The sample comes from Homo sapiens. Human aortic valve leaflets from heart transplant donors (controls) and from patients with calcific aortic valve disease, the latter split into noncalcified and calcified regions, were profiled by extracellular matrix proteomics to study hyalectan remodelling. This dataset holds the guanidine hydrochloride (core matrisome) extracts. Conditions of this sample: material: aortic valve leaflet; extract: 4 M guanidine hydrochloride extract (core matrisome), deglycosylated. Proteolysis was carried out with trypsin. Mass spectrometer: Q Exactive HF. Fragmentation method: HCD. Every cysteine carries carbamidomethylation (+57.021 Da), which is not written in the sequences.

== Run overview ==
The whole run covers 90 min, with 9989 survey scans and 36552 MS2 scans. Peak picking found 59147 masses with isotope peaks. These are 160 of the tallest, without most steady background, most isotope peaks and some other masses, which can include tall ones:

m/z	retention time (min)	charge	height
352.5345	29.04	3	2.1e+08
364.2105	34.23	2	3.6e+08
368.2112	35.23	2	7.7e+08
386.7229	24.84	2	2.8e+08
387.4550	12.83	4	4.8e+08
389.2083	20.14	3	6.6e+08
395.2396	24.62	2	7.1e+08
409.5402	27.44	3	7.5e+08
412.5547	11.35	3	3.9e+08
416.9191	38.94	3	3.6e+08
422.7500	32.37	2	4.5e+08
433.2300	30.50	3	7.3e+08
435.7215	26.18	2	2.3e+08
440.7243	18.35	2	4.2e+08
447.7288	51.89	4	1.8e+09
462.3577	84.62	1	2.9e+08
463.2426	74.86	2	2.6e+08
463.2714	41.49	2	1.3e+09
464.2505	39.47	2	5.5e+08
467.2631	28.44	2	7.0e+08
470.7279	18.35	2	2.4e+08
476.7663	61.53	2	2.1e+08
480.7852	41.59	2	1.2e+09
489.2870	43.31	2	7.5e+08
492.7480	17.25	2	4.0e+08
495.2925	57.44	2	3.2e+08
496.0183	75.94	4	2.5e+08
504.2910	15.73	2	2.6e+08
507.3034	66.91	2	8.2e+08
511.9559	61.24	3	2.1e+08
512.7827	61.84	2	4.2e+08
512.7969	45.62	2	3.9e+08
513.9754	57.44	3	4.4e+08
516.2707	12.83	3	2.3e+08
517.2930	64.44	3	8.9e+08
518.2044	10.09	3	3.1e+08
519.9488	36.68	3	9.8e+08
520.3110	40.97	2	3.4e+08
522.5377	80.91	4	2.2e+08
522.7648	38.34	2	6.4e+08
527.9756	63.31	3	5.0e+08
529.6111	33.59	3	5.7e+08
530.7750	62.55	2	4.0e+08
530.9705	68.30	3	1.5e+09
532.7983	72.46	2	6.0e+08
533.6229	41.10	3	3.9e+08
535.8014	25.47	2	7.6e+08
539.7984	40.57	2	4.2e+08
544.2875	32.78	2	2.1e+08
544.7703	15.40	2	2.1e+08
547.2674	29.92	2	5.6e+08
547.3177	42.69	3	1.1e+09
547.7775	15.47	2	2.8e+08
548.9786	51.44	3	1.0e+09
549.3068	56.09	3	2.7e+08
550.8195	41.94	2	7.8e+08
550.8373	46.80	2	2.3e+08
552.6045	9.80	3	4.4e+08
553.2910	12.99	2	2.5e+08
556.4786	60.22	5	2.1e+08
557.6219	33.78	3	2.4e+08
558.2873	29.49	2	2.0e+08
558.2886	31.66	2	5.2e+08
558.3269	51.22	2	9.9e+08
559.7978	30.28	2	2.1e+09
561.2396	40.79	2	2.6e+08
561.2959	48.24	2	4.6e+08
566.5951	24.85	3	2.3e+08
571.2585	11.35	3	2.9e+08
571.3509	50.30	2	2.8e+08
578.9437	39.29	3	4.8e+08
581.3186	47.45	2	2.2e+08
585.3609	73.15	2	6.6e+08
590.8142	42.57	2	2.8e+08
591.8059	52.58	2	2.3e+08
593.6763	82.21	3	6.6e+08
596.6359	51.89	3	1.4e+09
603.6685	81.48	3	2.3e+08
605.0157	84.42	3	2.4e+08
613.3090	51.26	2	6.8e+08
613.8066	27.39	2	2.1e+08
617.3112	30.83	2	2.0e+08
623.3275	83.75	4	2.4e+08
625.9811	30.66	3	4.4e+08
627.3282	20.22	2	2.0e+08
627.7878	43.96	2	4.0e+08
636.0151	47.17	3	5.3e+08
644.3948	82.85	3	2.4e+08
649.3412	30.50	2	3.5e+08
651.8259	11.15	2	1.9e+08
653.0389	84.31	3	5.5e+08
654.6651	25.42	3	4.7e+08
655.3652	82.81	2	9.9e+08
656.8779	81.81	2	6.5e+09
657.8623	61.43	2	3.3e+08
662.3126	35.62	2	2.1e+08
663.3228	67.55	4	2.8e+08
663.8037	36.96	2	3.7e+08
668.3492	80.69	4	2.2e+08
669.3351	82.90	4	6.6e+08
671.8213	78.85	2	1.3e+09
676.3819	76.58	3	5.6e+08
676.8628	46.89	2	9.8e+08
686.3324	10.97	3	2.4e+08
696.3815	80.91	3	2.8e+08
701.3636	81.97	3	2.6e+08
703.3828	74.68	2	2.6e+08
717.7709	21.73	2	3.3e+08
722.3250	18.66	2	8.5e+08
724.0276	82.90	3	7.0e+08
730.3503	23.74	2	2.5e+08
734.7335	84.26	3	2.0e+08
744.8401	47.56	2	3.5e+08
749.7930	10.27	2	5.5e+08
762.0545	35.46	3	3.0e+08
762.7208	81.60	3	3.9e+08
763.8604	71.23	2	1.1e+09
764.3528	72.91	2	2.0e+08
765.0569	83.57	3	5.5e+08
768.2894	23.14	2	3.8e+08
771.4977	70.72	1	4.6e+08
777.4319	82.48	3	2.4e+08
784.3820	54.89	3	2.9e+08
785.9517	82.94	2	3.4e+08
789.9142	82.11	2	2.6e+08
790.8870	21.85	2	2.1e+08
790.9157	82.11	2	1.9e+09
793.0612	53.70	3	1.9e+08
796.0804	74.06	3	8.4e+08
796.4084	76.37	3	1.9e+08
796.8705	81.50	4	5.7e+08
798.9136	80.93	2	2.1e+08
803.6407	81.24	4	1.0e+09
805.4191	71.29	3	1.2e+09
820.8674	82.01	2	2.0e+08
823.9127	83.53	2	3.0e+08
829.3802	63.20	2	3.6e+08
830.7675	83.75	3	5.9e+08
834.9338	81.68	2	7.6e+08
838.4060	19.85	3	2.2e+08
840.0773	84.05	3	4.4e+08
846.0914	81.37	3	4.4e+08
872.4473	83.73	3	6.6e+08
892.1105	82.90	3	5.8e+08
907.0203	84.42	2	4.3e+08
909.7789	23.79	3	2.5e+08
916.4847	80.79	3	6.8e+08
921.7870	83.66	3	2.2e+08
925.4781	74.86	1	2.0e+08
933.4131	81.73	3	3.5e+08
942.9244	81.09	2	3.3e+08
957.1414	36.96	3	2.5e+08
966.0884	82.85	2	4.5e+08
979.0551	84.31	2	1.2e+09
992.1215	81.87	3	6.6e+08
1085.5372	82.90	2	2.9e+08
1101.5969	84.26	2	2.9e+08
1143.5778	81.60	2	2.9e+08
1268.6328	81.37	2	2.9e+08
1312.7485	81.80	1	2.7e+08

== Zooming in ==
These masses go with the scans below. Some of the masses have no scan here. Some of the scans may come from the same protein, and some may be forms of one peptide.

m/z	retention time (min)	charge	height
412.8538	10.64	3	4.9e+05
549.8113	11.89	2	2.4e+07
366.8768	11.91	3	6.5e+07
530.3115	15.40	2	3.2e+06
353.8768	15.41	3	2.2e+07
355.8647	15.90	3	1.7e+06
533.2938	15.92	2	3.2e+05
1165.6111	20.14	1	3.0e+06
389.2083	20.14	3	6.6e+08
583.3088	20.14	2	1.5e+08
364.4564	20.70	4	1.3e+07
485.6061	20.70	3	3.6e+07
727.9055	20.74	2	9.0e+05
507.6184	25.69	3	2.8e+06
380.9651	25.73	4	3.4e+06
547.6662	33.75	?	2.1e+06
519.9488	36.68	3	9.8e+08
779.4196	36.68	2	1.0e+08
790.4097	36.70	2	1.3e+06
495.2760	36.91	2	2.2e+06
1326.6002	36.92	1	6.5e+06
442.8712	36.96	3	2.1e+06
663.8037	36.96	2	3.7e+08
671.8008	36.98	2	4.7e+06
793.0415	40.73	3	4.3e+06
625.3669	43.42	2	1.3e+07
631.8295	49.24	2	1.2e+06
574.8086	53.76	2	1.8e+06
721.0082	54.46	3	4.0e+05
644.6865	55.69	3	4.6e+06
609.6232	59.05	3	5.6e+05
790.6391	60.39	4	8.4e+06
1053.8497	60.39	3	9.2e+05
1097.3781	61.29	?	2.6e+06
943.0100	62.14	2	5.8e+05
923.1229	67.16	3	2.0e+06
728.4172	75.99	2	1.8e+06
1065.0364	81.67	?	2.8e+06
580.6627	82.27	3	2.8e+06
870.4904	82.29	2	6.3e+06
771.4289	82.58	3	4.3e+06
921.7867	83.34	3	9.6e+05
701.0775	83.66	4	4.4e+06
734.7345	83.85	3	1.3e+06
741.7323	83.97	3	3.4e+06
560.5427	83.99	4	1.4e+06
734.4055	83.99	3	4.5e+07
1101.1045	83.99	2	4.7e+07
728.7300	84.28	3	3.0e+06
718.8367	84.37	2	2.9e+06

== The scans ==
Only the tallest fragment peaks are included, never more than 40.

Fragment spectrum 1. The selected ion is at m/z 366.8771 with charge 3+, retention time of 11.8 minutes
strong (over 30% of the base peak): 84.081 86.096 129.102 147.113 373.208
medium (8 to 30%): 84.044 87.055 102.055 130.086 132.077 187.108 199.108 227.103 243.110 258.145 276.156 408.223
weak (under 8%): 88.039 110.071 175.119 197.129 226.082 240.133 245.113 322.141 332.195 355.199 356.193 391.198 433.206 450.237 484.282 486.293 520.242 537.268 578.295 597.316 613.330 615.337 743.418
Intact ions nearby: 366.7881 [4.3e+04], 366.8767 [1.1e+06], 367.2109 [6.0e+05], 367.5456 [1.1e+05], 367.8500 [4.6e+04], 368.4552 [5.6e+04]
Peaks accounted for:
- 147.113: y1 +K
- 276.156: y2 +E
- 373.208: y3 +P
- 187.108: y3(2+)
- 486.293: y4 +L
- 615.337: y5 +E
- 243.110: b2 +NQ
- 356.193: b3 +L
- 613.330: b5 +KE
- 129.102: y1-H2O
- 130.086: y1-NH3
- 258.145: y2-H2O
- 355.199: y3-H2O
- 226.082: b2-NH3
- 87.055: a1
- 199.108: internal PE-CO
- 227.103: internal PE
- 84.044: immonium E-H2O
- 84.081: immonium K-NH3
- 86.096: immonium L/I
- 102.055: immonium E
Proposed peptides:
1. NQLKELPEK 0.99
Source protein: Decorin (DCN, P07585)

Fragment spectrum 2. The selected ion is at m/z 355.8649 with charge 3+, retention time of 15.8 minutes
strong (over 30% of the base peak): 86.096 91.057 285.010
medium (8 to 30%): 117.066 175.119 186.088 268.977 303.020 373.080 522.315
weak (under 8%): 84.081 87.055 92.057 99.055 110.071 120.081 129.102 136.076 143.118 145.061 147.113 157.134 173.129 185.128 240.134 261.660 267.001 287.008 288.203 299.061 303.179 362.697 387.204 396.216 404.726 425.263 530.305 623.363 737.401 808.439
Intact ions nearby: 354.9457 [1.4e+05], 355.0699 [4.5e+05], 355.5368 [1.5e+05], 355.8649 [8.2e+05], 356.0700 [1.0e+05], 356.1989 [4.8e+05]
Peaks accounted for:
- 175.119: y1 +R
- 288.203: y2 +L
- 425.263: y3 +H
- 522.315: y4 +P
- 261.660: y4(2+)
- 623.363: y5 +T
- 737.401: y6 +N
- 808.439: y7 +A
- 404.726: y7(2+)
- 145.061: b2 +GS
- 303.179: y5-H2O(2+)
- 396.216: y7-NH3(2+)
- 240.134: b3-H2O
- 117.066: a2
- 86.096: immonium L/I
- 87.055: immonium N
- 110.071: immonium H
Proposed peptides:
1. GSLANTPHLR 0.99
Source protein: Decorin (DCN, P07585)

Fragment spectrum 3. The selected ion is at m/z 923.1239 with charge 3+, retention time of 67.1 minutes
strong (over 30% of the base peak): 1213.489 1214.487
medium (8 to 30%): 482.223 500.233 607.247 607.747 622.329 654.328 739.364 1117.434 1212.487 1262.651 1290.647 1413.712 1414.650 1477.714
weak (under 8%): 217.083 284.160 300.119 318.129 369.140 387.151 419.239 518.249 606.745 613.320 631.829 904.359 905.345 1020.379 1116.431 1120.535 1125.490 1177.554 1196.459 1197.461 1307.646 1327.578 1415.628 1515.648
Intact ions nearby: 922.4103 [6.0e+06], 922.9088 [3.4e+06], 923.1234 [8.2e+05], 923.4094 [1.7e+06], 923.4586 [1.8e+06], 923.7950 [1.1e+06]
Peaks accounted for:
- 419.239: y3 +PFR
- 1307.646: y11
- 654.328: y11(2+)
- 1477.714: y13 +P[Oxidation]G
- 739.364: y13(2+)
- 1120.535: b12
- 1177.554: b13 +G
- 1290.647: b14 +L
- 622.329: y11-CH4SO(2+)
- 1413.712: y13-CH4SO
- 1262.651: a14
Proposed peptides:
1. GPP[Oxidation]GRP[Oxidation]GLP[Oxidation]GADGLP[Oxidation]GPP[Oxidation]GTM[Oxidation]LM[Oxidation]LPFR 0.20
2. GPP[Oxidation]GRP[Oxidation]GLP[Oxidation]GADGLP[Oxidation]GP[Oxidation]P[Oxidation]GTMLM[Oxidation]LPFR 0.05
3. GPP[Oxidation]GRP[Oxidation]GLP[Oxidation]GADGLP[Oxidation]GP[Oxidation]P[Oxidation]GTM[Oxidation]LMLPFR 0.05
The peaks do not settle the modification site.
Source protein: Collagen alpha-1(V) chain (COL5A1, P20908) (or a close relative), if the peptide is right

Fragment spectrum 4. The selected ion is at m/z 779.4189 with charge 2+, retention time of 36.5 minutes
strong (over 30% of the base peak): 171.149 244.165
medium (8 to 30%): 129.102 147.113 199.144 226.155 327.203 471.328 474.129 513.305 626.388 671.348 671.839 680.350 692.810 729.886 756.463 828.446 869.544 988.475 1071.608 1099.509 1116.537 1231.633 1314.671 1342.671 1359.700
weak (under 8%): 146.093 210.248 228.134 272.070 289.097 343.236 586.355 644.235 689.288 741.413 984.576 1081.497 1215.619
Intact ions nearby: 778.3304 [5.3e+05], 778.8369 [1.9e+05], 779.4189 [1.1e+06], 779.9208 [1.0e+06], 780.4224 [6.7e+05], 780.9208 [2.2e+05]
Peaks accounted for:
- 147.113: y1 +K
- 244.165: y2 +P
- 343.236: y3 +V
- 471.328: y4 +K
- 586.355: y5 +D
- 756.463: y7 +GL
- 869.544: y8 +L
- 984.576: y9 +D
- 1071.608: y10 +S
- 1231.633: y11 +C
- 1359.700: y12 +Q
- 680.350: y12(2+)
- 729.886: y13(2+) +V
- 199.144: b2 +VV
- 327.203: b3 +Q
- 689.288: b6 +CSD
- 1314.671: b12
- 129.102: y1-H2O
- 226.155: y2-H2O
- 1342.671: y12-NH3
- 671.348: y12-H2O(2+)
- 671.839: y12-NH3(2+)
- 171.149: a2
- 228.134: internal VQ
- 289.097: internal QC
Proposed peptides:
1. VVQCSDLGLDKVPK 0.99
Source protein: Decorin (DCN, P07585)

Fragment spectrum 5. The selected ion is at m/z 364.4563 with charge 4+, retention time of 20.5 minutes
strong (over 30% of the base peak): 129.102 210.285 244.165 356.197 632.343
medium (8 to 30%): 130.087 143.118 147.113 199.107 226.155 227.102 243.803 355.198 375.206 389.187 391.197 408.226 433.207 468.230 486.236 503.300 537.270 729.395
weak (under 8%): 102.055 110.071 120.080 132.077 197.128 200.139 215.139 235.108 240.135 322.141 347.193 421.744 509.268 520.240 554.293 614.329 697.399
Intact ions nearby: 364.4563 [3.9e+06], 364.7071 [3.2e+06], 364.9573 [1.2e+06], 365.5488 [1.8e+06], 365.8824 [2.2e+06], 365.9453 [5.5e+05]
Against scan 1, the neutral mass is about 356.19 Da heavier. Shared peaks include scan 1's b3 and y1. Shifted by that mass: scan 1's y2 to 632.343 (y5 here), y3 to 729.395 (y6 here).
Peaks accounted for:
- 147.113: y1 +K
- 244.165: y2 +P
- 375.206: y3 +M
- 503.300: y4 +K
- 632.343: y5 +E
- 729.395: y6 +P
- 243.803: y6(3+)
- 421.744: y7(2+) +L
- 356.197: b3 +NQL
- 129.102: y1-H2O
- 130.087: y1-NH3
- 226.155: y2-H2O
- 614.329: y5-H2O
- 355.198: b6-NH3(2+)
- 199.107: internal PE-CO
- 227.102: internal PE
- 389.187: internal EKM
- 486.236: internal PEKM
- 102.055: immonium E
Proposed peptides:
1. NQLKELPEKMPK 0.99
Source protein: Decorin (DCN, P07585)

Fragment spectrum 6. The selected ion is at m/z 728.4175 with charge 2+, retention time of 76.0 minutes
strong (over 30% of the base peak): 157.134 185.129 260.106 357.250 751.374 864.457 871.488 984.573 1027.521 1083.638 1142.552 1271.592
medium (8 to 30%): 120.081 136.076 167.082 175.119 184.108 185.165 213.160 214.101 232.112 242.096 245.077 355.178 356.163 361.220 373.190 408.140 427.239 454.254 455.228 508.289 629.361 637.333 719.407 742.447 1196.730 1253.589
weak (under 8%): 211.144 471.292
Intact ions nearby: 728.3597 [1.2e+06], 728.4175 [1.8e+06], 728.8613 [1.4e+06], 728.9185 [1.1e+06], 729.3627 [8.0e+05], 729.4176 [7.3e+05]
Peaks accounted for:
- 357.250: y3 +PLK
- 471.292: y4 +N
- 629.361: y6 +GT
- 742.447: y7 +L
- 871.488: y8 +E
- 984.573: y9 +I
- 1083.638: y10 +V
- 1196.730: y11 +I
- 260.106: b2 +QM
- 373.190: b3 +I
- 427.239: y8-H2O(2+)
- 242.096: b2-H2O
- 355.178: b3-H2O
- 356.163: b3-NH3
- 455.228: b4-NH3
- 232.112: a2
- 719.407: parent-H2O(2+)
- 185.165: internal IV-CO
- 211.144: internal PL
- 213.160: internal IV
Proposed peptides:
1. QMIVIELGTNPLK 0.99
Source protein: Decorin (DCN, P07585)

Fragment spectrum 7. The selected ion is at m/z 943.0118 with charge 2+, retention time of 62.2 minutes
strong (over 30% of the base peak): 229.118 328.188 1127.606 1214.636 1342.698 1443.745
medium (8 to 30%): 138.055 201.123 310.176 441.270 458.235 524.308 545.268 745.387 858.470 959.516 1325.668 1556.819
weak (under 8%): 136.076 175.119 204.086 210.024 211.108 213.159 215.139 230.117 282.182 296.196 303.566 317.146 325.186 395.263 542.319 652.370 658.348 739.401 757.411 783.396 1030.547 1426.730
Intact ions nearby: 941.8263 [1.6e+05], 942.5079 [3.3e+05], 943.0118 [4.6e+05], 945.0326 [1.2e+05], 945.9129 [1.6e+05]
Peaks accounted for:
- 175.119: y1 +R
- 1127.606: y9
- 229.118: b2 +ID
- 328.188: b3 +V
- 211.108: b2-H2O
- 310.176: b3-H2O
- 201.123: a2
Proposed peptides:
1. IDVPFKGRPQATVNWR isolated at M+1 0.35
Source protein: Isoform 12 of Titin (TTN, Q8WZ42-12) (or a close relative), if the peptide is right

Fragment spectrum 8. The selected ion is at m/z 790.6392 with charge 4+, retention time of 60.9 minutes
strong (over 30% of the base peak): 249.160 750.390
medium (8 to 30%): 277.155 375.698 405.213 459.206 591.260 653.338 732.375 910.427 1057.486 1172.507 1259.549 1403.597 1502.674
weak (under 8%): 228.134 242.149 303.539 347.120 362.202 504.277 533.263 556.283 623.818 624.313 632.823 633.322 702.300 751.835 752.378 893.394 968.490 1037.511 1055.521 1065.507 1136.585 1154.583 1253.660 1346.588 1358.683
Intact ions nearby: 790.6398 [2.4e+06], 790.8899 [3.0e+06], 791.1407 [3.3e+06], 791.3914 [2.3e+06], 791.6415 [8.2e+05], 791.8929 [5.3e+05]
Peaks accounted for:
- 362.202: y3 +NTK
- 556.283: y5 +GH
- 653.338: y6 +P
- 750.390: y7 +P
- 375.698: y7(2+)
- 910.427: y8 +C
- 1057.486: y9 +F
- 1172.507: y10 +D
- 1259.549: y11 +S
- 1346.588: y12 +S
- 1403.597: y13 +G
- 702.300: y13(2+)
- 1502.674: y14 +V
- 751.835: y14(2+)
- 277.155: b2 +YI
- 405.213: b3 +Q
- 504.277: b4 +V
- 1358.683: b11
- 732.375: y7-H2O
- 893.394: y8-NH3
- 249.160: a2
- 228.134: internal QV
- 242.149: internal IQ
- 347.120: internal GSSD
Proposed peptides:
1. YIQVVYLHNNNISVVGSSDFCPPGHNTK 0.99
Source protein: Decorin (DCN, P07585)

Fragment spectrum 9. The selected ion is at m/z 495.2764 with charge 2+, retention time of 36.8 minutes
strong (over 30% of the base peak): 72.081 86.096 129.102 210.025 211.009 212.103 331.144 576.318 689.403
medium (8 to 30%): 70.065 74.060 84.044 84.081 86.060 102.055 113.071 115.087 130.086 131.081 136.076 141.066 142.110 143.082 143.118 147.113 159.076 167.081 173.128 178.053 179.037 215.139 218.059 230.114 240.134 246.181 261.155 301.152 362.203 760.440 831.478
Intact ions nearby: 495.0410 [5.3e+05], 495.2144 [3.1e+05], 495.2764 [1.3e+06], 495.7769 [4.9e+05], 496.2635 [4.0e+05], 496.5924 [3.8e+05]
Peaks accounted for:
- 147.113: y1 +K
- 246.181: y2 +V
- 576.318: y5 +GCL
- 689.403: y6 +L
- 760.440: y7 +A
- 831.478: y8 +A
- 159.076: b2 +GT
- 230.114: b3 +A
- 301.152: b4 +A
- 129.102: y1-H2O
- 130.086: y1-NH3
- 141.066: b2-H2O
- 212.103: b3-H2O
- 131.081: a2
- 115.087: internal AA-CO
- 143.082: internal AA
- 218.059: internal GC
- 331.144: internal LGC
- 72.081: immonium V
- 74.060: immonium T
- 84.081: immonium K-NH3
- 86.096: immonium L/I
Proposed peptides:
1. GTAALGCLVK 0.99
Source protein: Immunoglobulin gamma-1 heavy chain (P0DOX5) (or a close relative)

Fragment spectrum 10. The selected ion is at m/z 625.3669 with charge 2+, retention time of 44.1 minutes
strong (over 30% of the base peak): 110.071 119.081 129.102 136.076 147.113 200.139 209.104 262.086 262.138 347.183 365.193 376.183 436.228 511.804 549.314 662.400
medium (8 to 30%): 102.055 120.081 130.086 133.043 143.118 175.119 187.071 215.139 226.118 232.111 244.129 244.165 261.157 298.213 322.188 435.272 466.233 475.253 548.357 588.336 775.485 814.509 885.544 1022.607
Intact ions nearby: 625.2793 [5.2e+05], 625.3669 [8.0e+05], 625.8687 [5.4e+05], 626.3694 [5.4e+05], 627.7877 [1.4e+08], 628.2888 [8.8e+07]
Peaks accounted for:
- 147.113: y1 +K
- 261.157: y2 +N
- 376.183: y3 +N[Deamidated]
- 475.253: y4 +V
- 588.336: y5 +L
- 814.509: y7 +LI
- 885.544: y8 +A
- 1022.607: y9 +H
- 511.804: y9(2+)
- 365.193: b3 +NLH
- 436.228: b4 +A
- 549.314: b5 +L
- 662.400: b6 +I
- 775.485: b7 +L
- 129.102: y1-H2O
- 130.086: y1-NH3
- 244.129: y2-NH3
- 347.183: b3-H2O
- 200.139: a2
- 209.104: internal HA
- 298.213: internal ALI
- 322.188: internal LHA
- 435.272: internal LHAL
- 110.071: immonium H
Proposed peptides:
1. NLHALILVN[Deamidated]NK 0.60
2. NLHALILVNN[Deamidated]K 0.40
The peaks do not settle the modification site.
Source protein: Decorin (DCN, P07585)

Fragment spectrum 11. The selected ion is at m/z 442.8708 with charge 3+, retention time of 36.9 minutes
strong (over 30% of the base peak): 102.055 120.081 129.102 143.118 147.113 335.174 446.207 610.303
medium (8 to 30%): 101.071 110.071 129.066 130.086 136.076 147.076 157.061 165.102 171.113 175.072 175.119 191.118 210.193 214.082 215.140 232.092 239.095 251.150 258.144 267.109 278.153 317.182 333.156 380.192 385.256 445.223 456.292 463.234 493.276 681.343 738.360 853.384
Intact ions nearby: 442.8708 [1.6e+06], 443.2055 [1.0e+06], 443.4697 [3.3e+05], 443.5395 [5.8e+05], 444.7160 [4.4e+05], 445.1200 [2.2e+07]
Peaks accounted for:
- 147.113: y1 +K
- 278.153: y2 +M
- 335.174: y3 +G
- 463.234: y4 +Q
- 610.303: y5 +F
- 681.343: y6 +A
- 738.360: y7 +G
- 853.384: y8 +N[Deamidated]
- 175.072: b2 +SS
- 232.092: b3 +G
- 129.102: y1-H2O
- 130.086: y1-NH3
- 445.223: y4-H2O
- 446.207: y4-NH3
- 157.061: b2-H2O
- 214.082: b3-H2O
- 147.076: a2
- 129.066: internal GA
- 143.118: internal GI-CO
- 171.113: internal GI
- 258.144: internal SGI
- 333.156: internal FQG
- 101.071: immonium Q
- 102.055: immonium E
- 120.081: immonium F
Proposed peptides:
1. SSGIEN[Deamidated]GAFQGMK 0.98
Source protein: Decorin (DCN, P07585)

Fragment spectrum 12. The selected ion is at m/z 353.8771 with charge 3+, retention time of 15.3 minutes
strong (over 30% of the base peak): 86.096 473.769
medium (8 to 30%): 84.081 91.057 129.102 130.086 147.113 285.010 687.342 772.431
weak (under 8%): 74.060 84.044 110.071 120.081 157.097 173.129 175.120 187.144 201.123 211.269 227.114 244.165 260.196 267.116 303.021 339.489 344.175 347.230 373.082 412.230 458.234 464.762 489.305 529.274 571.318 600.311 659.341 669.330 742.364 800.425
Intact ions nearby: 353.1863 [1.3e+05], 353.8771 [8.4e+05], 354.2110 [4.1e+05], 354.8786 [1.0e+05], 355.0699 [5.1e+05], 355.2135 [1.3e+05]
Peaks accounted for:
- 147.113: y1 +K
- 74.060: y1(2+)
- 260.196: y2 +L
- 347.230: y3 +S
- 489.305: y5 +AA
- 473.769: y9(2+)
- 201.123: b2 +IS
- 571.318: b5 +RVD
- 800.425: b8 +AAS
- 129.102: y1-H2O
- 130.086: y1-NH3
- 464.762: y9-H2O(2+)
- 173.129: a2
- 772.431: a8
- 458.234: internal SRVD
- 84.081: immonium K-NH3
- 86.096: immonium L/I
Proposed peptides:
1. ISRVDAASLK 0.99
Source protein: Decorin (DCN, P07585)

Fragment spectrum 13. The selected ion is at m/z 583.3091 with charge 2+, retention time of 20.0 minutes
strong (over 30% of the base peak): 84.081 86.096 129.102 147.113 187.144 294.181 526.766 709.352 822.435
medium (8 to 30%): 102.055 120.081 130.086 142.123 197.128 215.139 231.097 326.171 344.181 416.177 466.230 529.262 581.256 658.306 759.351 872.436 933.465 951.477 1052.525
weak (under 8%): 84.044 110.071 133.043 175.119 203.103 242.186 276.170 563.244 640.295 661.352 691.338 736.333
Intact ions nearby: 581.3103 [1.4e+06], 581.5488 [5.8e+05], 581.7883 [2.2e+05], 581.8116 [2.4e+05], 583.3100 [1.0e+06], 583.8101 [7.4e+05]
Peaks accounted for:
- 147.113: y1 +K
- 294.181: y2 +F
- 466.230: y4 +GD
- 581.256: y5 +D
- 709.352: y6 +K
- 822.435: y7 +I
- 951.477: y8 +E
- 1052.525: y9 +T
- 526.766: y9(2+)
- 215.139: b2 +IT
- 344.181: b3 +E
- 872.436: b8
- 129.102: y1-H2O
- 130.086: y1-NH3
- 276.170: y2-H2O
- 563.244: y5-H2O
- 691.338: y6-H2O
- 933.465: y8-H2O
- 197.128: b2-H2O
- 326.171: b3-H2O
- 187.144: a2
- 203.103: internal TE-CO
- 231.097: internal TE
- 242.186: internal IK
- 416.177: internal KDGD
- 84.044: immonium E-H2O
- 84.081: immonium K-NH3
- 86.096: immonium L/I
- 102.055: immonium E
- 120.081: immonium F
Proposed peptides:
1. ITEIKDGDFK 0.99
Source protein: Decorin (DCN, P07585)

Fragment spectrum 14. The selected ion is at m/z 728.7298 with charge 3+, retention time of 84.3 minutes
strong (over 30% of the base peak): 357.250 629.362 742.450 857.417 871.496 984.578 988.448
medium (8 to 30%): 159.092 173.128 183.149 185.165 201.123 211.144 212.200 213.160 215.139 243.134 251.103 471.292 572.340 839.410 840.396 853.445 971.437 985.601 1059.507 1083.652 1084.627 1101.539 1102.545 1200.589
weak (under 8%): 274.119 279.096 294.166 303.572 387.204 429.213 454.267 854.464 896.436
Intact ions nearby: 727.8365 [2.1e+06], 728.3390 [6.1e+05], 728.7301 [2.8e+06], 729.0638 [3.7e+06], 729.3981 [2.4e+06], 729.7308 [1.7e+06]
Peaks accounted for:
- 357.250: y3 +PLK
- 471.292: y4 +N
- 572.340: y5 +T
- 629.362: y6 +G
- 742.450: y7 +L
- 871.496: y8 +E
- 984.578: y9 +I
- 1083.652: y10 +V
- 201.123: b2 +VT
- 857.417: b8
- 988.448: b9 +M
- 1101.539: b10 +I
- 454.267: y4-NH3
- 854.464: y8-NH3
- 839.410: b8-H2O
- 840.396: b8-NH3
- 971.437: b9-NH3
- 173.128: a2
- 183.149: internal PL-CO
- 185.165: internal IV-CO
- 211.144: internal PL
- 213.160: internal IV
- 215.139: internal IE-CO
- 243.134: internal IE
- 1102.545: b10 iso1
Proposed peptides:
1. VTFN[Ammonia-loss]GLNQMIVIELGTNPLK 0.30
2. VTFNGLN[Ammonia-loss]QMIVIELGTNPLK 0.30
3. VTFNGLNQ[Ammonia-loss]MIVIELGTNPLK 0.15
The peaks do not settle the modification site.
Source protein: Decorin (DCN, P07585), if the peptide is right

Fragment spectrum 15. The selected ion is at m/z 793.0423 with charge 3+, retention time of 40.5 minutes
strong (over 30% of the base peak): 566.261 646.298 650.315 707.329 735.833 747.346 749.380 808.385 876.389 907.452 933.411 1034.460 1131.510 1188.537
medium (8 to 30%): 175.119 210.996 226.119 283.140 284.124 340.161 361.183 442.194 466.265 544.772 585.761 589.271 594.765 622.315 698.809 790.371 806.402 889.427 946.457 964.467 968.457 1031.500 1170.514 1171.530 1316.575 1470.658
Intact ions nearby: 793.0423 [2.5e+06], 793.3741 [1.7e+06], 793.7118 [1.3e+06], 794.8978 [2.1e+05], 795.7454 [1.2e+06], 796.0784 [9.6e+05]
Peaks accounted for:
- 175.119: y1 +R
- 361.183: y3 +GE
- 589.271: y5 +PM
- 646.298: y6 +G
- 747.346: y7 +T
- 876.389: y8 +E
- 933.411: y9 +G
- 1034.460: y10 +T
- 1131.510: y11 +P
- 566.261: y11(2+)
- 1188.537: y12 +G
- 594.765: y12(2+)
- 1316.575: y13 +Q
- 707.329: y14(2+) +P
- 1470.658: y15 +G
- 735.833: y15(2+)
- 968.457: y20(2+)
- 442.194: b5
- 808.385: b9
- 907.452: b10 +V
- 964.467: b11 +G
- 1170.514: y12-H2O
- 585.761: y12-H2O(2+)
- 698.809: y14-NH3(2+)
- 790.371: b9-H2O
- 889.427: b10-H2O
- 946.457: b11-H2O
- 226.119: internal PQ
- 283.140: internal GPQ
- 284.124: internal GP[Oxidation]P[Oxidation]
- 340.161: internal GPQG
- 466.265: internal PP[Oxidation]GVV
Proposed peptides:
1. TGP[Oxidation]P[Oxidation]GPP[Oxidation]GVVGPQGPTGETGPMGER 0.65
Source protein: Collagen alpha-1(V) chain (COL5A1, P20908), if the peptide is right

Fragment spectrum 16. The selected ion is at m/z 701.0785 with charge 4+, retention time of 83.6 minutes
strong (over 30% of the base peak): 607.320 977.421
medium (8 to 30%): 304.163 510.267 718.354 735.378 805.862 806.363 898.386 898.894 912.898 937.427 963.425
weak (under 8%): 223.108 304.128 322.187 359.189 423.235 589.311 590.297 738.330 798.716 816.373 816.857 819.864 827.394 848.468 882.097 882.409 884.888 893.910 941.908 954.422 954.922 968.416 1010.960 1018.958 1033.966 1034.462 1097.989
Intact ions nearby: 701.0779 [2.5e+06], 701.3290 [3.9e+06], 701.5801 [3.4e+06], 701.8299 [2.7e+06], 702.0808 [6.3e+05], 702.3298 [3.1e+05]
Peaks accounted for:
- 322.187: y2 +FR
- 423.235: y3 +T
- 510.267: y4 +S
- 607.320: y5 +P
- 304.163: y5(2+)
- 735.378: y6 +Q
- 848.468: y7 +I
- 1018.958: y16(2+)
- 589.311: y5-H2O
- 590.297: y5-NH3
- 718.354: y6-NH3
- 359.189: y6-H2O(2+)
- 304.128: b3-H2O
Proposed peptides:
1. ASYSGVSLFSNPVQYWEIQPSTFR, carrying a calcium ion in place of two protons (+37.947 Da) at an undetermined site 0.40
Source protein: Decorin (DCN, P07585), if the peptide is right

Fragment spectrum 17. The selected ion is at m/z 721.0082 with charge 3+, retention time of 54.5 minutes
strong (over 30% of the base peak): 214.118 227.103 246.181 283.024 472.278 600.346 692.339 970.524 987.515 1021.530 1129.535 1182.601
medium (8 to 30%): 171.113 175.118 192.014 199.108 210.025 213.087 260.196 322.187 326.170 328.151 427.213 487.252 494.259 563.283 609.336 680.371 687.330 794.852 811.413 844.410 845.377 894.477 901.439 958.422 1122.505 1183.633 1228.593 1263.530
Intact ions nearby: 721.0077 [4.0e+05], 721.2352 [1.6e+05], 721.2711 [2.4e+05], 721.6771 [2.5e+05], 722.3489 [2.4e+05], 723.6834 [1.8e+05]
Peaks accounted for:
- 246.181: y2 +VK
- 472.278: y4 +PE
- 687.330: y18(3+)
- 199.108: b2 +TP
- 328.151: b3 +E
- 427.213: b4 +V
- 1122.505: b10
- 845.377: b15(2+)
- 958.422: b17(2+) +PE
- 171.113: a2
- 326.170: internal PEV
Proposed peptides:
1. TPEVTCVVVDVSHEDPEVK and a sodium ion in place of a proton (+21.982 Da), position not fixed by the fragments 0.40
Source protein: Immunoglobulin gamma-1 heavy chain (P0DOX5) (or a close relative), if the peptide is right

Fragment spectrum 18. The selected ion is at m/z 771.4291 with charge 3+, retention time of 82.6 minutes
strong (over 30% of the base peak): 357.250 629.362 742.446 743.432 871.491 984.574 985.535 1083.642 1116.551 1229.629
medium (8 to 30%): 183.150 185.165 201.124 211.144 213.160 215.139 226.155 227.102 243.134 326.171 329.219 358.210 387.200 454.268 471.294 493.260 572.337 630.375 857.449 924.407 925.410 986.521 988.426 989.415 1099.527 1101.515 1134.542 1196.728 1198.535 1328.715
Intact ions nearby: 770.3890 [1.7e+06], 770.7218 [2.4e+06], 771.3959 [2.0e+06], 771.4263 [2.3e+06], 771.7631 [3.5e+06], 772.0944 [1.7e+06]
Peaks accounted for:
- 357.250: y3 +PLK
- 471.294: y4 +N
- 572.337: y5 +T
- 629.362: y6 +G
- 742.446: y7 +L
- 871.491: y8 +E
- 984.574: y9 +I
- 1083.642: y10 +V
- 1196.728: y11 +I
- 329.219: b3 +KVT
- 857.449: b8
- 493.260: b9(2+) +Q
- 1116.551: b10 +M
- 1229.629: b11 +I
- 1328.715: b12 +V
- 454.268: y4-NH3
- 211.144: b2-NH3
- 1099.527: b10-NH3
- 185.165: internal IV-CO
- 201.124: internal VT
- 213.160: internal IV
- 215.139: internal IE-CO
- 243.134: internal IE
Proposed peptides:
1. KVTFNGLN[Ammonia-loss]QMIVIELGTNPLK 0.35
2. KVTFN[Ammonia-loss]GLNQMIVIELGTNPLK 0.35
The peaks do not settle the modification site.
Source protein: Decorin (DCN, P07585), if the peptide is right

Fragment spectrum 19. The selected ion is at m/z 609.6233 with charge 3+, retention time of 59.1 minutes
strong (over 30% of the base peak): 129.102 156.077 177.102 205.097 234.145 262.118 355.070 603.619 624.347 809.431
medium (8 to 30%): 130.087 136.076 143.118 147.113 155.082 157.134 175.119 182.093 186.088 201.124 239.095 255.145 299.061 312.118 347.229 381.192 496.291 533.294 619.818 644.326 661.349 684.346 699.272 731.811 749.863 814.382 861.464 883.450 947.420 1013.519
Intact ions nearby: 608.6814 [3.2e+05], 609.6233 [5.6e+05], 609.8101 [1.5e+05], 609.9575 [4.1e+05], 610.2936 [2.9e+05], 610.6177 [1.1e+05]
Peaks accounted for: -
Proposed peptides: no peptide assigned

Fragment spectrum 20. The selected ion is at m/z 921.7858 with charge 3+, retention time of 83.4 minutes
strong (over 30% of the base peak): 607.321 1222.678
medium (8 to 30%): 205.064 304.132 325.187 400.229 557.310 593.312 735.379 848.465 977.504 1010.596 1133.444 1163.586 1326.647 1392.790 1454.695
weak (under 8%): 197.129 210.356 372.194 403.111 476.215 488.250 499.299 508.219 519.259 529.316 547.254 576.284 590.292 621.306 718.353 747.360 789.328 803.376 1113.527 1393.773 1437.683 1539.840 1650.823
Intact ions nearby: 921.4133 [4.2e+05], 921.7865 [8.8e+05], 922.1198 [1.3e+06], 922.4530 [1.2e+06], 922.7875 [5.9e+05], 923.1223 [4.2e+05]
Peaks accounted for:
- 607.321: y5
- 735.379: y6 +Q
- 848.465: y7 +I
- 977.504: y8 +E
- 1163.586: y9 +W
- 1326.647: y10 +Y
- 1454.695: y11 +Q
- 1650.823: y13 +PV
- 1113.527: b11
- 1437.683: b14 +PVQ
- 590.292: y5-NH3
- 718.353: y6-NH3
- 304.132: b3-H2O
- 547.254: b6-H2O
- 747.360: b8-H2O
- 197.129: internal PV
- 325.187: internal PVQ
- 488.250: internal PVQY
- 803.376: internal PVQYWE
Proposed peptides:
1. ASYSGVSLFSNPVQYWEIQPSTFR 0.90
Source protein: Decorin (DCN, P07585)
Likely co-fragmented peptide: GM[Oxidation]VFGIPDGVLELVPQR (2+), giving b2 205.064, y3 400.229, y4 499.299, b5 508.219, b6 621.306, y9 1010.596, y11 1222.678, y13 1392.790

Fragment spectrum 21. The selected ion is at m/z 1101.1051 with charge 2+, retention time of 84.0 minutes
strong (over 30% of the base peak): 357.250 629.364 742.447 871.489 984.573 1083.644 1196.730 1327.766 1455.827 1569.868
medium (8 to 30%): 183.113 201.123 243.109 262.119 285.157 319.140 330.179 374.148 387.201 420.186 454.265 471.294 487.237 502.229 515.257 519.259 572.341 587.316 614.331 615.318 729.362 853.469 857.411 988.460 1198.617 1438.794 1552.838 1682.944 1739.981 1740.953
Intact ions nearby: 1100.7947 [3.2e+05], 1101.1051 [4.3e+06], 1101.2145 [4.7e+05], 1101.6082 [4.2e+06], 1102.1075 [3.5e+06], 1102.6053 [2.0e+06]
Compared with scan 6, this peptide measures about 745.38 Da heavier. The peaks in common include that scan's y3, y4, y6, y7, y8, y9, y10 and y11.
Peaks accounted for:
- 357.250: y3 +PLK
- 471.294: y4 +N
- 572.341: y5 +T
- 629.364: y6 +G
- 742.447: y7 +L
- 871.489: y8 +E
- 984.573: y9 +I
- 1083.644: y10 +V
- 1196.730: y11 +I
- 1327.766: y12 +M
- 1455.827: y13 +Q
- 1569.868: y14 +N
- 1682.944: y15 +L
- 1739.981: y16 +G
- 201.123: b2 +VT
- 519.259: b5 +FNG
- 454.265: y4-NH3
- 1438.794: y13-NH3
- 1552.838: y14-NH3
- 183.113: b2-H2O
- 330.179: b3-H2O
- 502.229: b5-NH3
- 614.331: b6-H2O
- 615.318: b6-NH3
- 729.362: b7-NH3
- 857.411: b8-NH3
- 988.460: b9-NH3
- 243.109: internal NQ
- 262.119: internal FN
- 285.157: internal NGL
- 319.140: internal FNG
- 374.148: internal NQM
- 420.186: internal TFNG
- 487.237: internal LNQM
Proposed peptides:
1. VTFNGLNQMIVIELGTNPLK 0.99
Source protein: Decorin (DCN, P07585)

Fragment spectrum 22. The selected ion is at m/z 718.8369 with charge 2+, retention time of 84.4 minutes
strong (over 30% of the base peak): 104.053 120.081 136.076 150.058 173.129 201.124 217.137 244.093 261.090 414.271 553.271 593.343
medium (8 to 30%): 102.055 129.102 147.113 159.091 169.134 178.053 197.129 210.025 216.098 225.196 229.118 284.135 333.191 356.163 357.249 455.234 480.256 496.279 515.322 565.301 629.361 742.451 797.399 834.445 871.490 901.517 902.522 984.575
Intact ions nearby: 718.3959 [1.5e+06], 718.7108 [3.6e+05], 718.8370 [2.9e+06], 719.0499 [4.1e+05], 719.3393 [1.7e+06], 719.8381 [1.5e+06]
Peaks accounted for:
- 150.058: y1 +M
- 261.090: y2-H2O
- 217.137: a2
- 102.055: immonium E
- 104.053: immonium M
Proposed peptides:
1. MLDQTLLDLN[Deamidated]EM 0.50
2. MLDQ[Deamidated]TLLDLNEM 0.05
The peaks do not settle the modification site.
Source protein: Isoform 2 of Tropomyosin alpha-3 chain (TPM3, P06753-2), if the peptide is right

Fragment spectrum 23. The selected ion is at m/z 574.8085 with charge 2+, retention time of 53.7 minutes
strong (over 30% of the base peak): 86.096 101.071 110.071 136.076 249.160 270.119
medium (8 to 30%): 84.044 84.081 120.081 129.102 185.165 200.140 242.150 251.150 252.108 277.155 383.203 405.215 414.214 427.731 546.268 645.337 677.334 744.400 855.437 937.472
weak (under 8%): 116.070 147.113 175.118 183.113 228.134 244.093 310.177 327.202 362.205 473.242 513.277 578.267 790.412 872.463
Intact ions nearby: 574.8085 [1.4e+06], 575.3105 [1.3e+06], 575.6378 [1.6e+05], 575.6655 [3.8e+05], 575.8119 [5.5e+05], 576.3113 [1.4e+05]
Peaks accounted for:
- 270.119: y2 +HN
- 383.203: y3 +L
- 546.268: y4 +Y
- 645.337: y5 +V
- 744.400: y6 +V
- 872.463: y7 +Q
- 277.155: b2 +YI
- 405.215: b3 +Q
- 252.108: y2-H2O
- 855.437: y7-NH3
- 249.160: a2
- 200.140: internal QV-CO
- 228.134: internal QV
- 242.150: internal IQ
- 251.150: internal LH
- 327.202: internal QVV
- 362.205: internal VVY
- 414.214: internal YLH
- 84.044: immonium Q-NH3
- 86.096: immonium L/I
- 101.071: immonium Q
- 110.071: immonium H
- 136.076: immonium Y
Proposed peptides:
1. YIQVVYLHN 0.99
Source protein: Decorin (DCN, P07585)

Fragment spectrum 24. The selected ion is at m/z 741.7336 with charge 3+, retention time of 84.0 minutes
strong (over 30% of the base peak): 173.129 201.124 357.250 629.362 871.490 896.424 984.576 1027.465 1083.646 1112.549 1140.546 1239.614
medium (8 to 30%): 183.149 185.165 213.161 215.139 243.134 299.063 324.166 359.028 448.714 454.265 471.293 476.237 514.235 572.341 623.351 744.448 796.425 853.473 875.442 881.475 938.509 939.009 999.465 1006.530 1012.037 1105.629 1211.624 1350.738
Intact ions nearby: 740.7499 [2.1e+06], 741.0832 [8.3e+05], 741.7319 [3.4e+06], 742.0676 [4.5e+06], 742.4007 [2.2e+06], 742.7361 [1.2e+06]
Peaks accounted for: -
Proposed peptides: unassigned

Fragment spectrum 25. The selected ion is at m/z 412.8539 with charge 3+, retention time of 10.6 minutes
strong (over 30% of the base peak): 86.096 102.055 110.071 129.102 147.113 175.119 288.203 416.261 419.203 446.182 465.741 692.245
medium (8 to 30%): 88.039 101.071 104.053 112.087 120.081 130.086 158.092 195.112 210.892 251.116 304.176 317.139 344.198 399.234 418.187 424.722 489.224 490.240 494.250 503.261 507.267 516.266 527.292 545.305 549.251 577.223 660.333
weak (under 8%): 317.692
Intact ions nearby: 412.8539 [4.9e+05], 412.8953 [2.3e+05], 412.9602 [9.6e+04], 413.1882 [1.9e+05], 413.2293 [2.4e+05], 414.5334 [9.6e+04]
Peaks accounted for:
- 175.119: y1 +R
- 288.203: y2 +I
- 416.261: y3 +Q
- 545.305: y4 +E
- 660.333: y5 +D
- 317.139: b2 +CR
- 446.182: b3 +E
- 577.223: b4 +M
- 692.245: b5 +D
- 158.092: y1-NH3
- 399.234: y3-NH3
- 527.292: y4-H2O
- 418.187: a3
- 86.096: immonium L/I
- 88.039: immonium D
- 101.071: immonium Q
- 102.055: immonium E
- 104.053: immonium M
- 112.087: immonium R-NH3
Proposed peptides:
1. CREMDEQIR 0.99
Source protein: Isoform 2 of Tropomyosin alpha-3 chain (TPM3, P06753-2) (or a close relative)

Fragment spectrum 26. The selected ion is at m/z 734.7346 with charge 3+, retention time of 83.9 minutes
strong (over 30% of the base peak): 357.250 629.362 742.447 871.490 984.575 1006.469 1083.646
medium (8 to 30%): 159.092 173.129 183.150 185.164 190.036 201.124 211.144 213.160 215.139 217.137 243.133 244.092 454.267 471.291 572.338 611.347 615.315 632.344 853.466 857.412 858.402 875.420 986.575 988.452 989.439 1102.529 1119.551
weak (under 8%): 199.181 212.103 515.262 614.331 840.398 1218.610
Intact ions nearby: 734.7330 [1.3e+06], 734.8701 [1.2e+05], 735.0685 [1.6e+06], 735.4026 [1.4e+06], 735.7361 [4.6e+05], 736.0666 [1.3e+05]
Peaks accounted for:
- 357.250: y3 +PLK
- 471.291: y4 +N
- 572.338: y5 +T
- 629.362: y6 +G
- 742.447: y7 +L
- 871.490: y8 +E
- 984.575: y9 +I
- 1083.646: y10 +V
- 201.124: b2 +VT
- 632.344: b6
- 875.420: b8 +N[Deamidated]Q
- 1006.469: b9 +M
- 1119.551: b10 +I
- 1218.610: b11 +V
- 454.267: y4-NH3
- 611.347: y6-H2O
- 614.331: b6-H2O
- 615.315: b6-NH3
- 857.412: b8-H2O
- 858.402: b8-NH3
- 988.452: b9-H2O
- 989.439: b9-NH3
- 1102.529: b10-NH3
- 173.129: a2
- 183.150: internal PL-CO
- 185.164: internal IV-CO
- 211.144: internal PL
- 212.103: internal NP
- 213.160: internal IV
- 215.139: internal IE-CO
- 243.133: internal IE
- 244.092: internal N[Deamidated]Q
Proposed peptides:
1. VTFNGLN[Deamidated]QMIVIELGTNPLK 0.40
2. VTFN[Deamidated]GLNQMIVIELGTNPLK 0.40
3. VTFNGLNQ[Deamidated]MIVIELGTNPLK 0.20
The peaks do not settle the modification site.
Source protein: Decorin (DCN, P07585)

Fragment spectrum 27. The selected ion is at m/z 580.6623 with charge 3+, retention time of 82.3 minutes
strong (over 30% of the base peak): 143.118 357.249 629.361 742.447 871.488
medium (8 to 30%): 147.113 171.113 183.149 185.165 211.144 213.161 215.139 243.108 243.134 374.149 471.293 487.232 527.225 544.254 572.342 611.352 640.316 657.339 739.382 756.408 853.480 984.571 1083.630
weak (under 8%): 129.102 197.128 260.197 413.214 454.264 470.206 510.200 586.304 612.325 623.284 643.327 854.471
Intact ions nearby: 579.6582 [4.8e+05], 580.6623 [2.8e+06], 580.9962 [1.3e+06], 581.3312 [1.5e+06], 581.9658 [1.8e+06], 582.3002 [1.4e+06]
Relative to scan 6, the neutral mass is about 284.14 Da heavier. Recurring here: that scan's y3, y4, y6, y7, y8 and y9. Moved by the same mass: scan 6's b2 to 544.254 (b5 here), b3 to 657.339 (b6 here).
Peaks accounted for:
- 147.113: y1 +K
- 260.197: y2 +L
- 357.249: y3 +P
- 471.293: y4 +N
- 572.342: y5 +T
- 629.361: y6 +G
- 742.447: y7 +L
- 871.488: y8 +E
- 984.571: y9 +I
- 171.113: b2 +GL
- 413.214: b4 +NQ
- 544.254: b5 +M
- 657.339: b6 +I
- 756.408: b7 +V
- 129.102: y1-H2O
- 454.264: y4-NH3
- 611.352: y6-H2O
- 853.480: y8-H2O
- 527.225: b5-NH3
- 640.316: b6-NH3
- 739.382: b7-NH3
- 143.118: a2
- 183.149: internal PL-CO
- 185.165: internal IV-CO
- 211.144: internal PL
- 213.161: internal IV
- 215.139: internal IE-CO
- 243.108: internal NQ
- 243.134: internal IE
- 374.149: internal NQM
- 487.232: internal LNQM
Proposed peptides:
1. GLNQMIVIELGTNPLK 0.99
Source protein: Decorin (DCN, P07585)

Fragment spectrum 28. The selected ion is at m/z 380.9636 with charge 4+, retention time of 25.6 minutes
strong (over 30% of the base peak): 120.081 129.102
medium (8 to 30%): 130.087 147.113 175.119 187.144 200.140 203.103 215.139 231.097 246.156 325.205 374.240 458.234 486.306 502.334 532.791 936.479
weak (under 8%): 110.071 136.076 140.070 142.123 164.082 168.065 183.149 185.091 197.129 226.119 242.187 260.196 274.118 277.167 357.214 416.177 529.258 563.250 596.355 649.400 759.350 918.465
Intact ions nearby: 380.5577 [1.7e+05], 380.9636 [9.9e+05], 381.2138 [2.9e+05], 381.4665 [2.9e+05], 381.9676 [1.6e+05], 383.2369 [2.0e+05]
Compared with scan 13, the neutral mass is about 355.22 Da heavier. Recurring here: that scan's b2 and y1. Shifted by that mass: that scan's y2 to 649.400 (y5 here), y5 to 936.479 (y8 here).
Peaks accounted for:
- 147.113: y1 +K
- 260.196: y2 +L
- 374.240: y3 +N
- 502.334: y4 +K
- 649.400: y5 +F
- 325.205: y5(2+)
- 936.479: y8 +DGD
- 532.791: y9(2+) +K
- 215.139: b2 +IT
- 129.102: y1-H2O
- 130.087: y1-NH3
- 242.187: y2-H2O
- 357.214: y3-NH3
- 918.465: y8-H2O
- 197.129: b2-H2O
- 187.144: a2
- 416.177: internal KDGD
- 120.081: immonium F
Proposed peptides:
1. ITEIKDGDFKNLK 0.99
Source protein: Decorin (DCN, P07585)

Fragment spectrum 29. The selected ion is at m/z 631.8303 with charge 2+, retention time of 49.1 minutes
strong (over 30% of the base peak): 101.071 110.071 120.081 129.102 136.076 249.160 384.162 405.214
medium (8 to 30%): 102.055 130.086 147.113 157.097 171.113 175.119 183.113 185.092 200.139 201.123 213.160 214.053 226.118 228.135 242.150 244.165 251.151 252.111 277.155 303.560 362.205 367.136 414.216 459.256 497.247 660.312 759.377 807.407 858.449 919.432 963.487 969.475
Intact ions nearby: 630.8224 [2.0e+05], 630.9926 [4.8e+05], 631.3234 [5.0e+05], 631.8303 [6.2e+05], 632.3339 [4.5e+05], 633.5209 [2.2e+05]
Compared with scan 23, this peptide measures about 114.04 Da heavier. Recurring here: that scan's b2 and b3. Moved by the same mass: scan 23's y2 to 384.162 (y3 here), y3 to 497.247 (y4 here), y4 to 660.312 (y5 here), y5 to 759.377 (y6 here), y6 to 858.449 (y7 here).
Peaks accounted for:
- 384.162: y3 +HNN
- 497.247: y4 +L
- 660.312: y5 +Y
- 759.377: y6 +V
- 858.449: y7 +V
- 277.155: b2 +YI
- 405.214: b3 +Q
- 367.136: y3-NH3
- 969.475: y8-NH3
- 249.160: a2
- 200.139: internal QV-CO
- 228.135: internal QV
- 242.150: internal IQ
- 251.151: internal LH
- 252.111: internal HN
- 362.205: internal VVY
- 414.216: internal YLH
- 101.071: immonium Q
- 110.071: immonium H
- 136.076: immonium Y
Proposed peptides:
1. YIQVVYLHNN 0.99
Source protein: Decorin (DCN, P07585)

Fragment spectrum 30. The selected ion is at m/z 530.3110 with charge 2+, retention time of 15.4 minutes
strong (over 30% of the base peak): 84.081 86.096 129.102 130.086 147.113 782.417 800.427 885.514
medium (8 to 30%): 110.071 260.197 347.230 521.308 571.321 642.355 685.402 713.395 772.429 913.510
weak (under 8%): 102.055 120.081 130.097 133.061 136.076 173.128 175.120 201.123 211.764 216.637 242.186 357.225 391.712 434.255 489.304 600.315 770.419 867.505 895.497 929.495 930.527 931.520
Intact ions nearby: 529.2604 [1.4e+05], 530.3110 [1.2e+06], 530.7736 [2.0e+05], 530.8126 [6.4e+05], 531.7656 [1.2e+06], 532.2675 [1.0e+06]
Same neutral mass as scan 12, in a different charge state and at about the same time. The peaks in common include scan 12's b2, b5, b8, y1, y2, y3 and y5.
Peaks accounted for:
- 147.113: y1 +K
- 260.197: y2 +L
- 347.230: y3 +S
- 489.304: y5 +AA
- 201.123: b2 +IS
- 357.225: b3 +R
- 571.321: b5 +VD
- 642.355: b6 +A
- 713.395: b7 +A
- 800.427: b8 +S
- 913.510: b9 +L
- 129.102: y1-H2O
- 130.086: y1-NH3
- 242.186: y2-H2O
- 782.417: b8-H2O
- 391.712: b8-H2O(2+)
- 895.497: b9-H2O
- 173.128: a2
- 685.402: a7
- 772.429: a8
- 885.514: a9
- 521.308: parent-H2O(2+)
- 84.081: immonium K-NH3
- 86.096: immonium L/I
Proposed peptides:
1. ISRVDAASLK 0.99
Source protein: Decorin (DCN, P07585)

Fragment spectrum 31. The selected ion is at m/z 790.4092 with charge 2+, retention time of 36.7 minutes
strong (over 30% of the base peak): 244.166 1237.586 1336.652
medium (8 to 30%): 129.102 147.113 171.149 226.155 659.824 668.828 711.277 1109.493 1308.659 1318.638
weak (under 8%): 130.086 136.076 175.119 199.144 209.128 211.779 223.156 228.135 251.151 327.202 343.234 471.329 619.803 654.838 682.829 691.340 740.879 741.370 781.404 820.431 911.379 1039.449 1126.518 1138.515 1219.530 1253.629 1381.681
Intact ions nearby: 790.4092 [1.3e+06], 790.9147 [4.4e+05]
Relative to scan 4, this peptide measures about 21.98 Da heavier. Shared peaks include that scan's b2, b3, y1, y2, y3 and y4. Moved by the same mass, divided by the ion's charge: scan 4's b6 to 711.277, b12 to 1336.652, y11 to 1253.629, y12 to 1381.681, y12(2+) to 691.340.
Peaks accounted for:
- 147.113: y1 +K
- 244.166: y2 +P
- 343.234: y3 +V
- 471.329: y4 +K
- 1253.629: y11
- 1381.681: y12 +Q
- 691.340: y12(2+)
- 740.879: y13(2+) +V
- 199.144: b2 +VV
- 327.202: b3 +Q
- 711.277: b6 +CSD[Cation:Na]
- 1109.493: b10
- 1237.586: b11 +K
- 1336.652: b12 +V
- 668.828: b12(2+)
- 129.102: y1-H2O
- 130.086: y1-NH3
- 226.155: y2-H2O
- 682.829: y12-NH3(2+)
- 1318.638: b12-H2O
- 659.824: b12-H2O(2+)
- 171.149: a2
- 1308.659: a12
- 781.404: parent-H2O(2+)
- 228.135: internal VQ
Proposed peptides:
1. VVQCSDLGLDKVPK with a sodium ion in place of a proton (+21.982 Da) (unlocalised) 0.90
Source protein: Decorin (DCN, P07585)

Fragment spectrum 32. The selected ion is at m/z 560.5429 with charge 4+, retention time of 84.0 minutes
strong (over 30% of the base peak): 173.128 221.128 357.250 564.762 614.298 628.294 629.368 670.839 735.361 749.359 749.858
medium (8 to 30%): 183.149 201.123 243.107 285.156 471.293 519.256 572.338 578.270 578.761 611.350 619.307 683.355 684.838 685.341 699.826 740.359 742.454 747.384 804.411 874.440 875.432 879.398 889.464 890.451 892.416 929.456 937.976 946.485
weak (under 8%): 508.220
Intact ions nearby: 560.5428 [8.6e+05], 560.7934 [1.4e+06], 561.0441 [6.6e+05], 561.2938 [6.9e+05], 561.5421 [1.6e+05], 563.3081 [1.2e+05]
Compared with scan 21, this peptide measures about 37.95 Da heavier. Recurring here: scan 21's b2, b5, y3, y4, y5 and y6.
Peaks accounted for:
- 357.250: y3 +PLK
- 471.293: y4 +N
- 572.338: y5 +T
- 629.368: y6 +G
- 683.355: y12(2+)
- 747.384: y13(2+) +Q
- 804.411: y14(2+) +N
- 889.464: y16(2+) +GL
- 946.485: y17(2+) +N
- 201.123: b2 +VT
- 519.256: b5 +FNG
- 874.440: b8 +LNQ
- 611.350: y6-H2O
- 892.416: y8-NH3
- 937.976: y17-NH3(2+)
- 173.128: a2
- 285.156: internal NGL
Proposed peptides:
1. VTFNGLNQMIVIELGTNPLK + a calcium ion in place of two protons (+37.947 Da) (site open) 0.90
Source protein: Decorin (DCN, P07585)

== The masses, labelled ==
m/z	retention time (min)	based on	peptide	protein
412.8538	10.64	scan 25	CREMDEQIR	TPM3 (or a close relative)
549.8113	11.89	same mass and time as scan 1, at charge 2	NQLKELPEK	DCN
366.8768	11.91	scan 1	NQLKELPEK	DCN
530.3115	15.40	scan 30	ISRVDAASLK	DCN
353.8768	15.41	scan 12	ISRVDAASLK	DCN
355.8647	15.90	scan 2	GSLANTPHLR	DCN
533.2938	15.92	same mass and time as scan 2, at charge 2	GSLANTPHLR	DCN
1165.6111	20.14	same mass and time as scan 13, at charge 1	ITEIKDGDFK	DCN
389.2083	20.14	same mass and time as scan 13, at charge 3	ITEIKDGDFK	DCN
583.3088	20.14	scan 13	ITEIKDGDFK	DCN
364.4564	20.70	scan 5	NQLKELPEKMPK	DCN
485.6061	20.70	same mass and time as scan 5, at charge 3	NQLKELPEKMPK	DCN
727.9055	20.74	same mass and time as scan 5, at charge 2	NQLKELPEKMPK	DCN
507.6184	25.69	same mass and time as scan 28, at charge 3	ITEIKDGDFKNLK	DCN
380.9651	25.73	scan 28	ITEIKDGDFKNLK	DCN
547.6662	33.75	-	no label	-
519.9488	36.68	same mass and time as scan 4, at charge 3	VVQCSDLGLDKVPK	DCN
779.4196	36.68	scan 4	VVQCSDLGLDKVPK	DCN
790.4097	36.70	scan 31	VVQCSDLGLDKVPK plus a sodium ion in place of a proton (+21.982 Da), site not determined	DCN
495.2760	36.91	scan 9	GTAALGCLVK	Immunoglobulin gamma-1 heavy chain (P0DOX5) (or a close relative)
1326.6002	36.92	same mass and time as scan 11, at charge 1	SSGIEN[Deamidated]GAFQGMK	DCN
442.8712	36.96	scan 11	SSGIEN[Deamidated]GAFQGMK	DCN
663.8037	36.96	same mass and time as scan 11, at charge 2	SSGIEN[Deamidated]GAFQGMK	DCN
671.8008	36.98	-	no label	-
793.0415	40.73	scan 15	TGP[Oxidation]P[Oxidation]GPP[Oxidation]GVVGPQGPTGETGPMGER (uncertain)	COL5A1, if the peptide is right
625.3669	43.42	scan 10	NLHALILVN[Deamidated]NK (site uncertain)	DCN
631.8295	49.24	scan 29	YIQVVYLHNN	DCN
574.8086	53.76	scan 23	YIQVVYLHN	DCN
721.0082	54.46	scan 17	TPEVTCVVVDVSHEDPEVK with a sodium ion in place of a proton (+21.982 Da); the site is not settled (only a guess)	Immunoglobulin gamma-1 heavy chain (P0DOX5) (or a close relative), if the peptide is right
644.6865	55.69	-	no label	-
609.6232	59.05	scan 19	no label	-
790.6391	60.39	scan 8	YIQVVYLHNNNISVVGSSDFCPPGHNTK	DCN
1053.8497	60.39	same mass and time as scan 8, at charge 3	YIQVVYLHNNNISVVGSSDFCPPGHNTK	DCN
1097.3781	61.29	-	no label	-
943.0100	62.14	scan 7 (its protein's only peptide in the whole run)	IDVPFKGRPQATVNWR isolated at M+1 (only a guess)	TTN (or a close relative), if the peptide is right (rests on one peptide)
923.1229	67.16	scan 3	GPP[Oxidation]GRP[Oxidation]GLP[Oxidation]GADGLP[Oxidation]GPP[Oxidation]GTM[Oxidation]LM[Oxidation]LPFR (only a guess)	COL5A1 (or a close relative), if the peptide is right
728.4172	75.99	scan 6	QMIVIELGTNPLK	DCN
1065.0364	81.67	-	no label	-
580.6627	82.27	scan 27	GLNQMIVIELGTNPLK	DCN
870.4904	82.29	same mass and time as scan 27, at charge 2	GLNQMIVIELGTNPLK	DCN
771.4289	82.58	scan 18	KVTFNGLN[Ammonia-loss]QMIVIELGTNPLK (only a guess)	DCN, if the peptide is right
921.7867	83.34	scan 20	ASYSGVSLFSNPVQYWEIQPSTFR	DCN
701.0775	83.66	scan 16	ASYSGVSLFSNPVQYWEIQPSTFR and a calcium ion in place of two protons (+37.947 Da), position not fixed by the fragments (only a guess)	DCN, if the peptide is right
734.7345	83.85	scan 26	VTFNGLN[Deamidated]QMIVIELGTNPLK (site uncertain)	DCN
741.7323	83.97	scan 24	no label	-
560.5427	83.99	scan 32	VTFNGLNQMIVIELGTNPLK and a calcium ion in place of two protons (+37.947 Da), position not fixed by the fragments	DCN
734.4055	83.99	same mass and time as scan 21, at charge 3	VTFNGLNQMIVIELGTNPLK	DCN
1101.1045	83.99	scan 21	VTFNGLNQMIVIELGTNPLK	DCN
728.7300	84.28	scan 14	VTFN[Ammonia-loss]GLNQMIVIELGTNPLK (only a guess)	DCN, if the peptide is right
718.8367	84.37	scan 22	MLDQTLLDLN[Deamidated]EM (uncertain)	TPM3, if the peptide is right

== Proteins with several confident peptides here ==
- Scans 1, 2, 4, 5, 6, 8, 10, 11, 12, 13, 20, 21, 23, 26, 27, 28, 29, 30, 31 and 32: 16 peptides of Decorin (DCN, P07585). These scans cover residues 64-77, 93-116, 139-150, 168-200, 233-242, 263-272, 293-320 and 322-345 of its 359 residues. Scans 14, 16 and 18 may belong here too.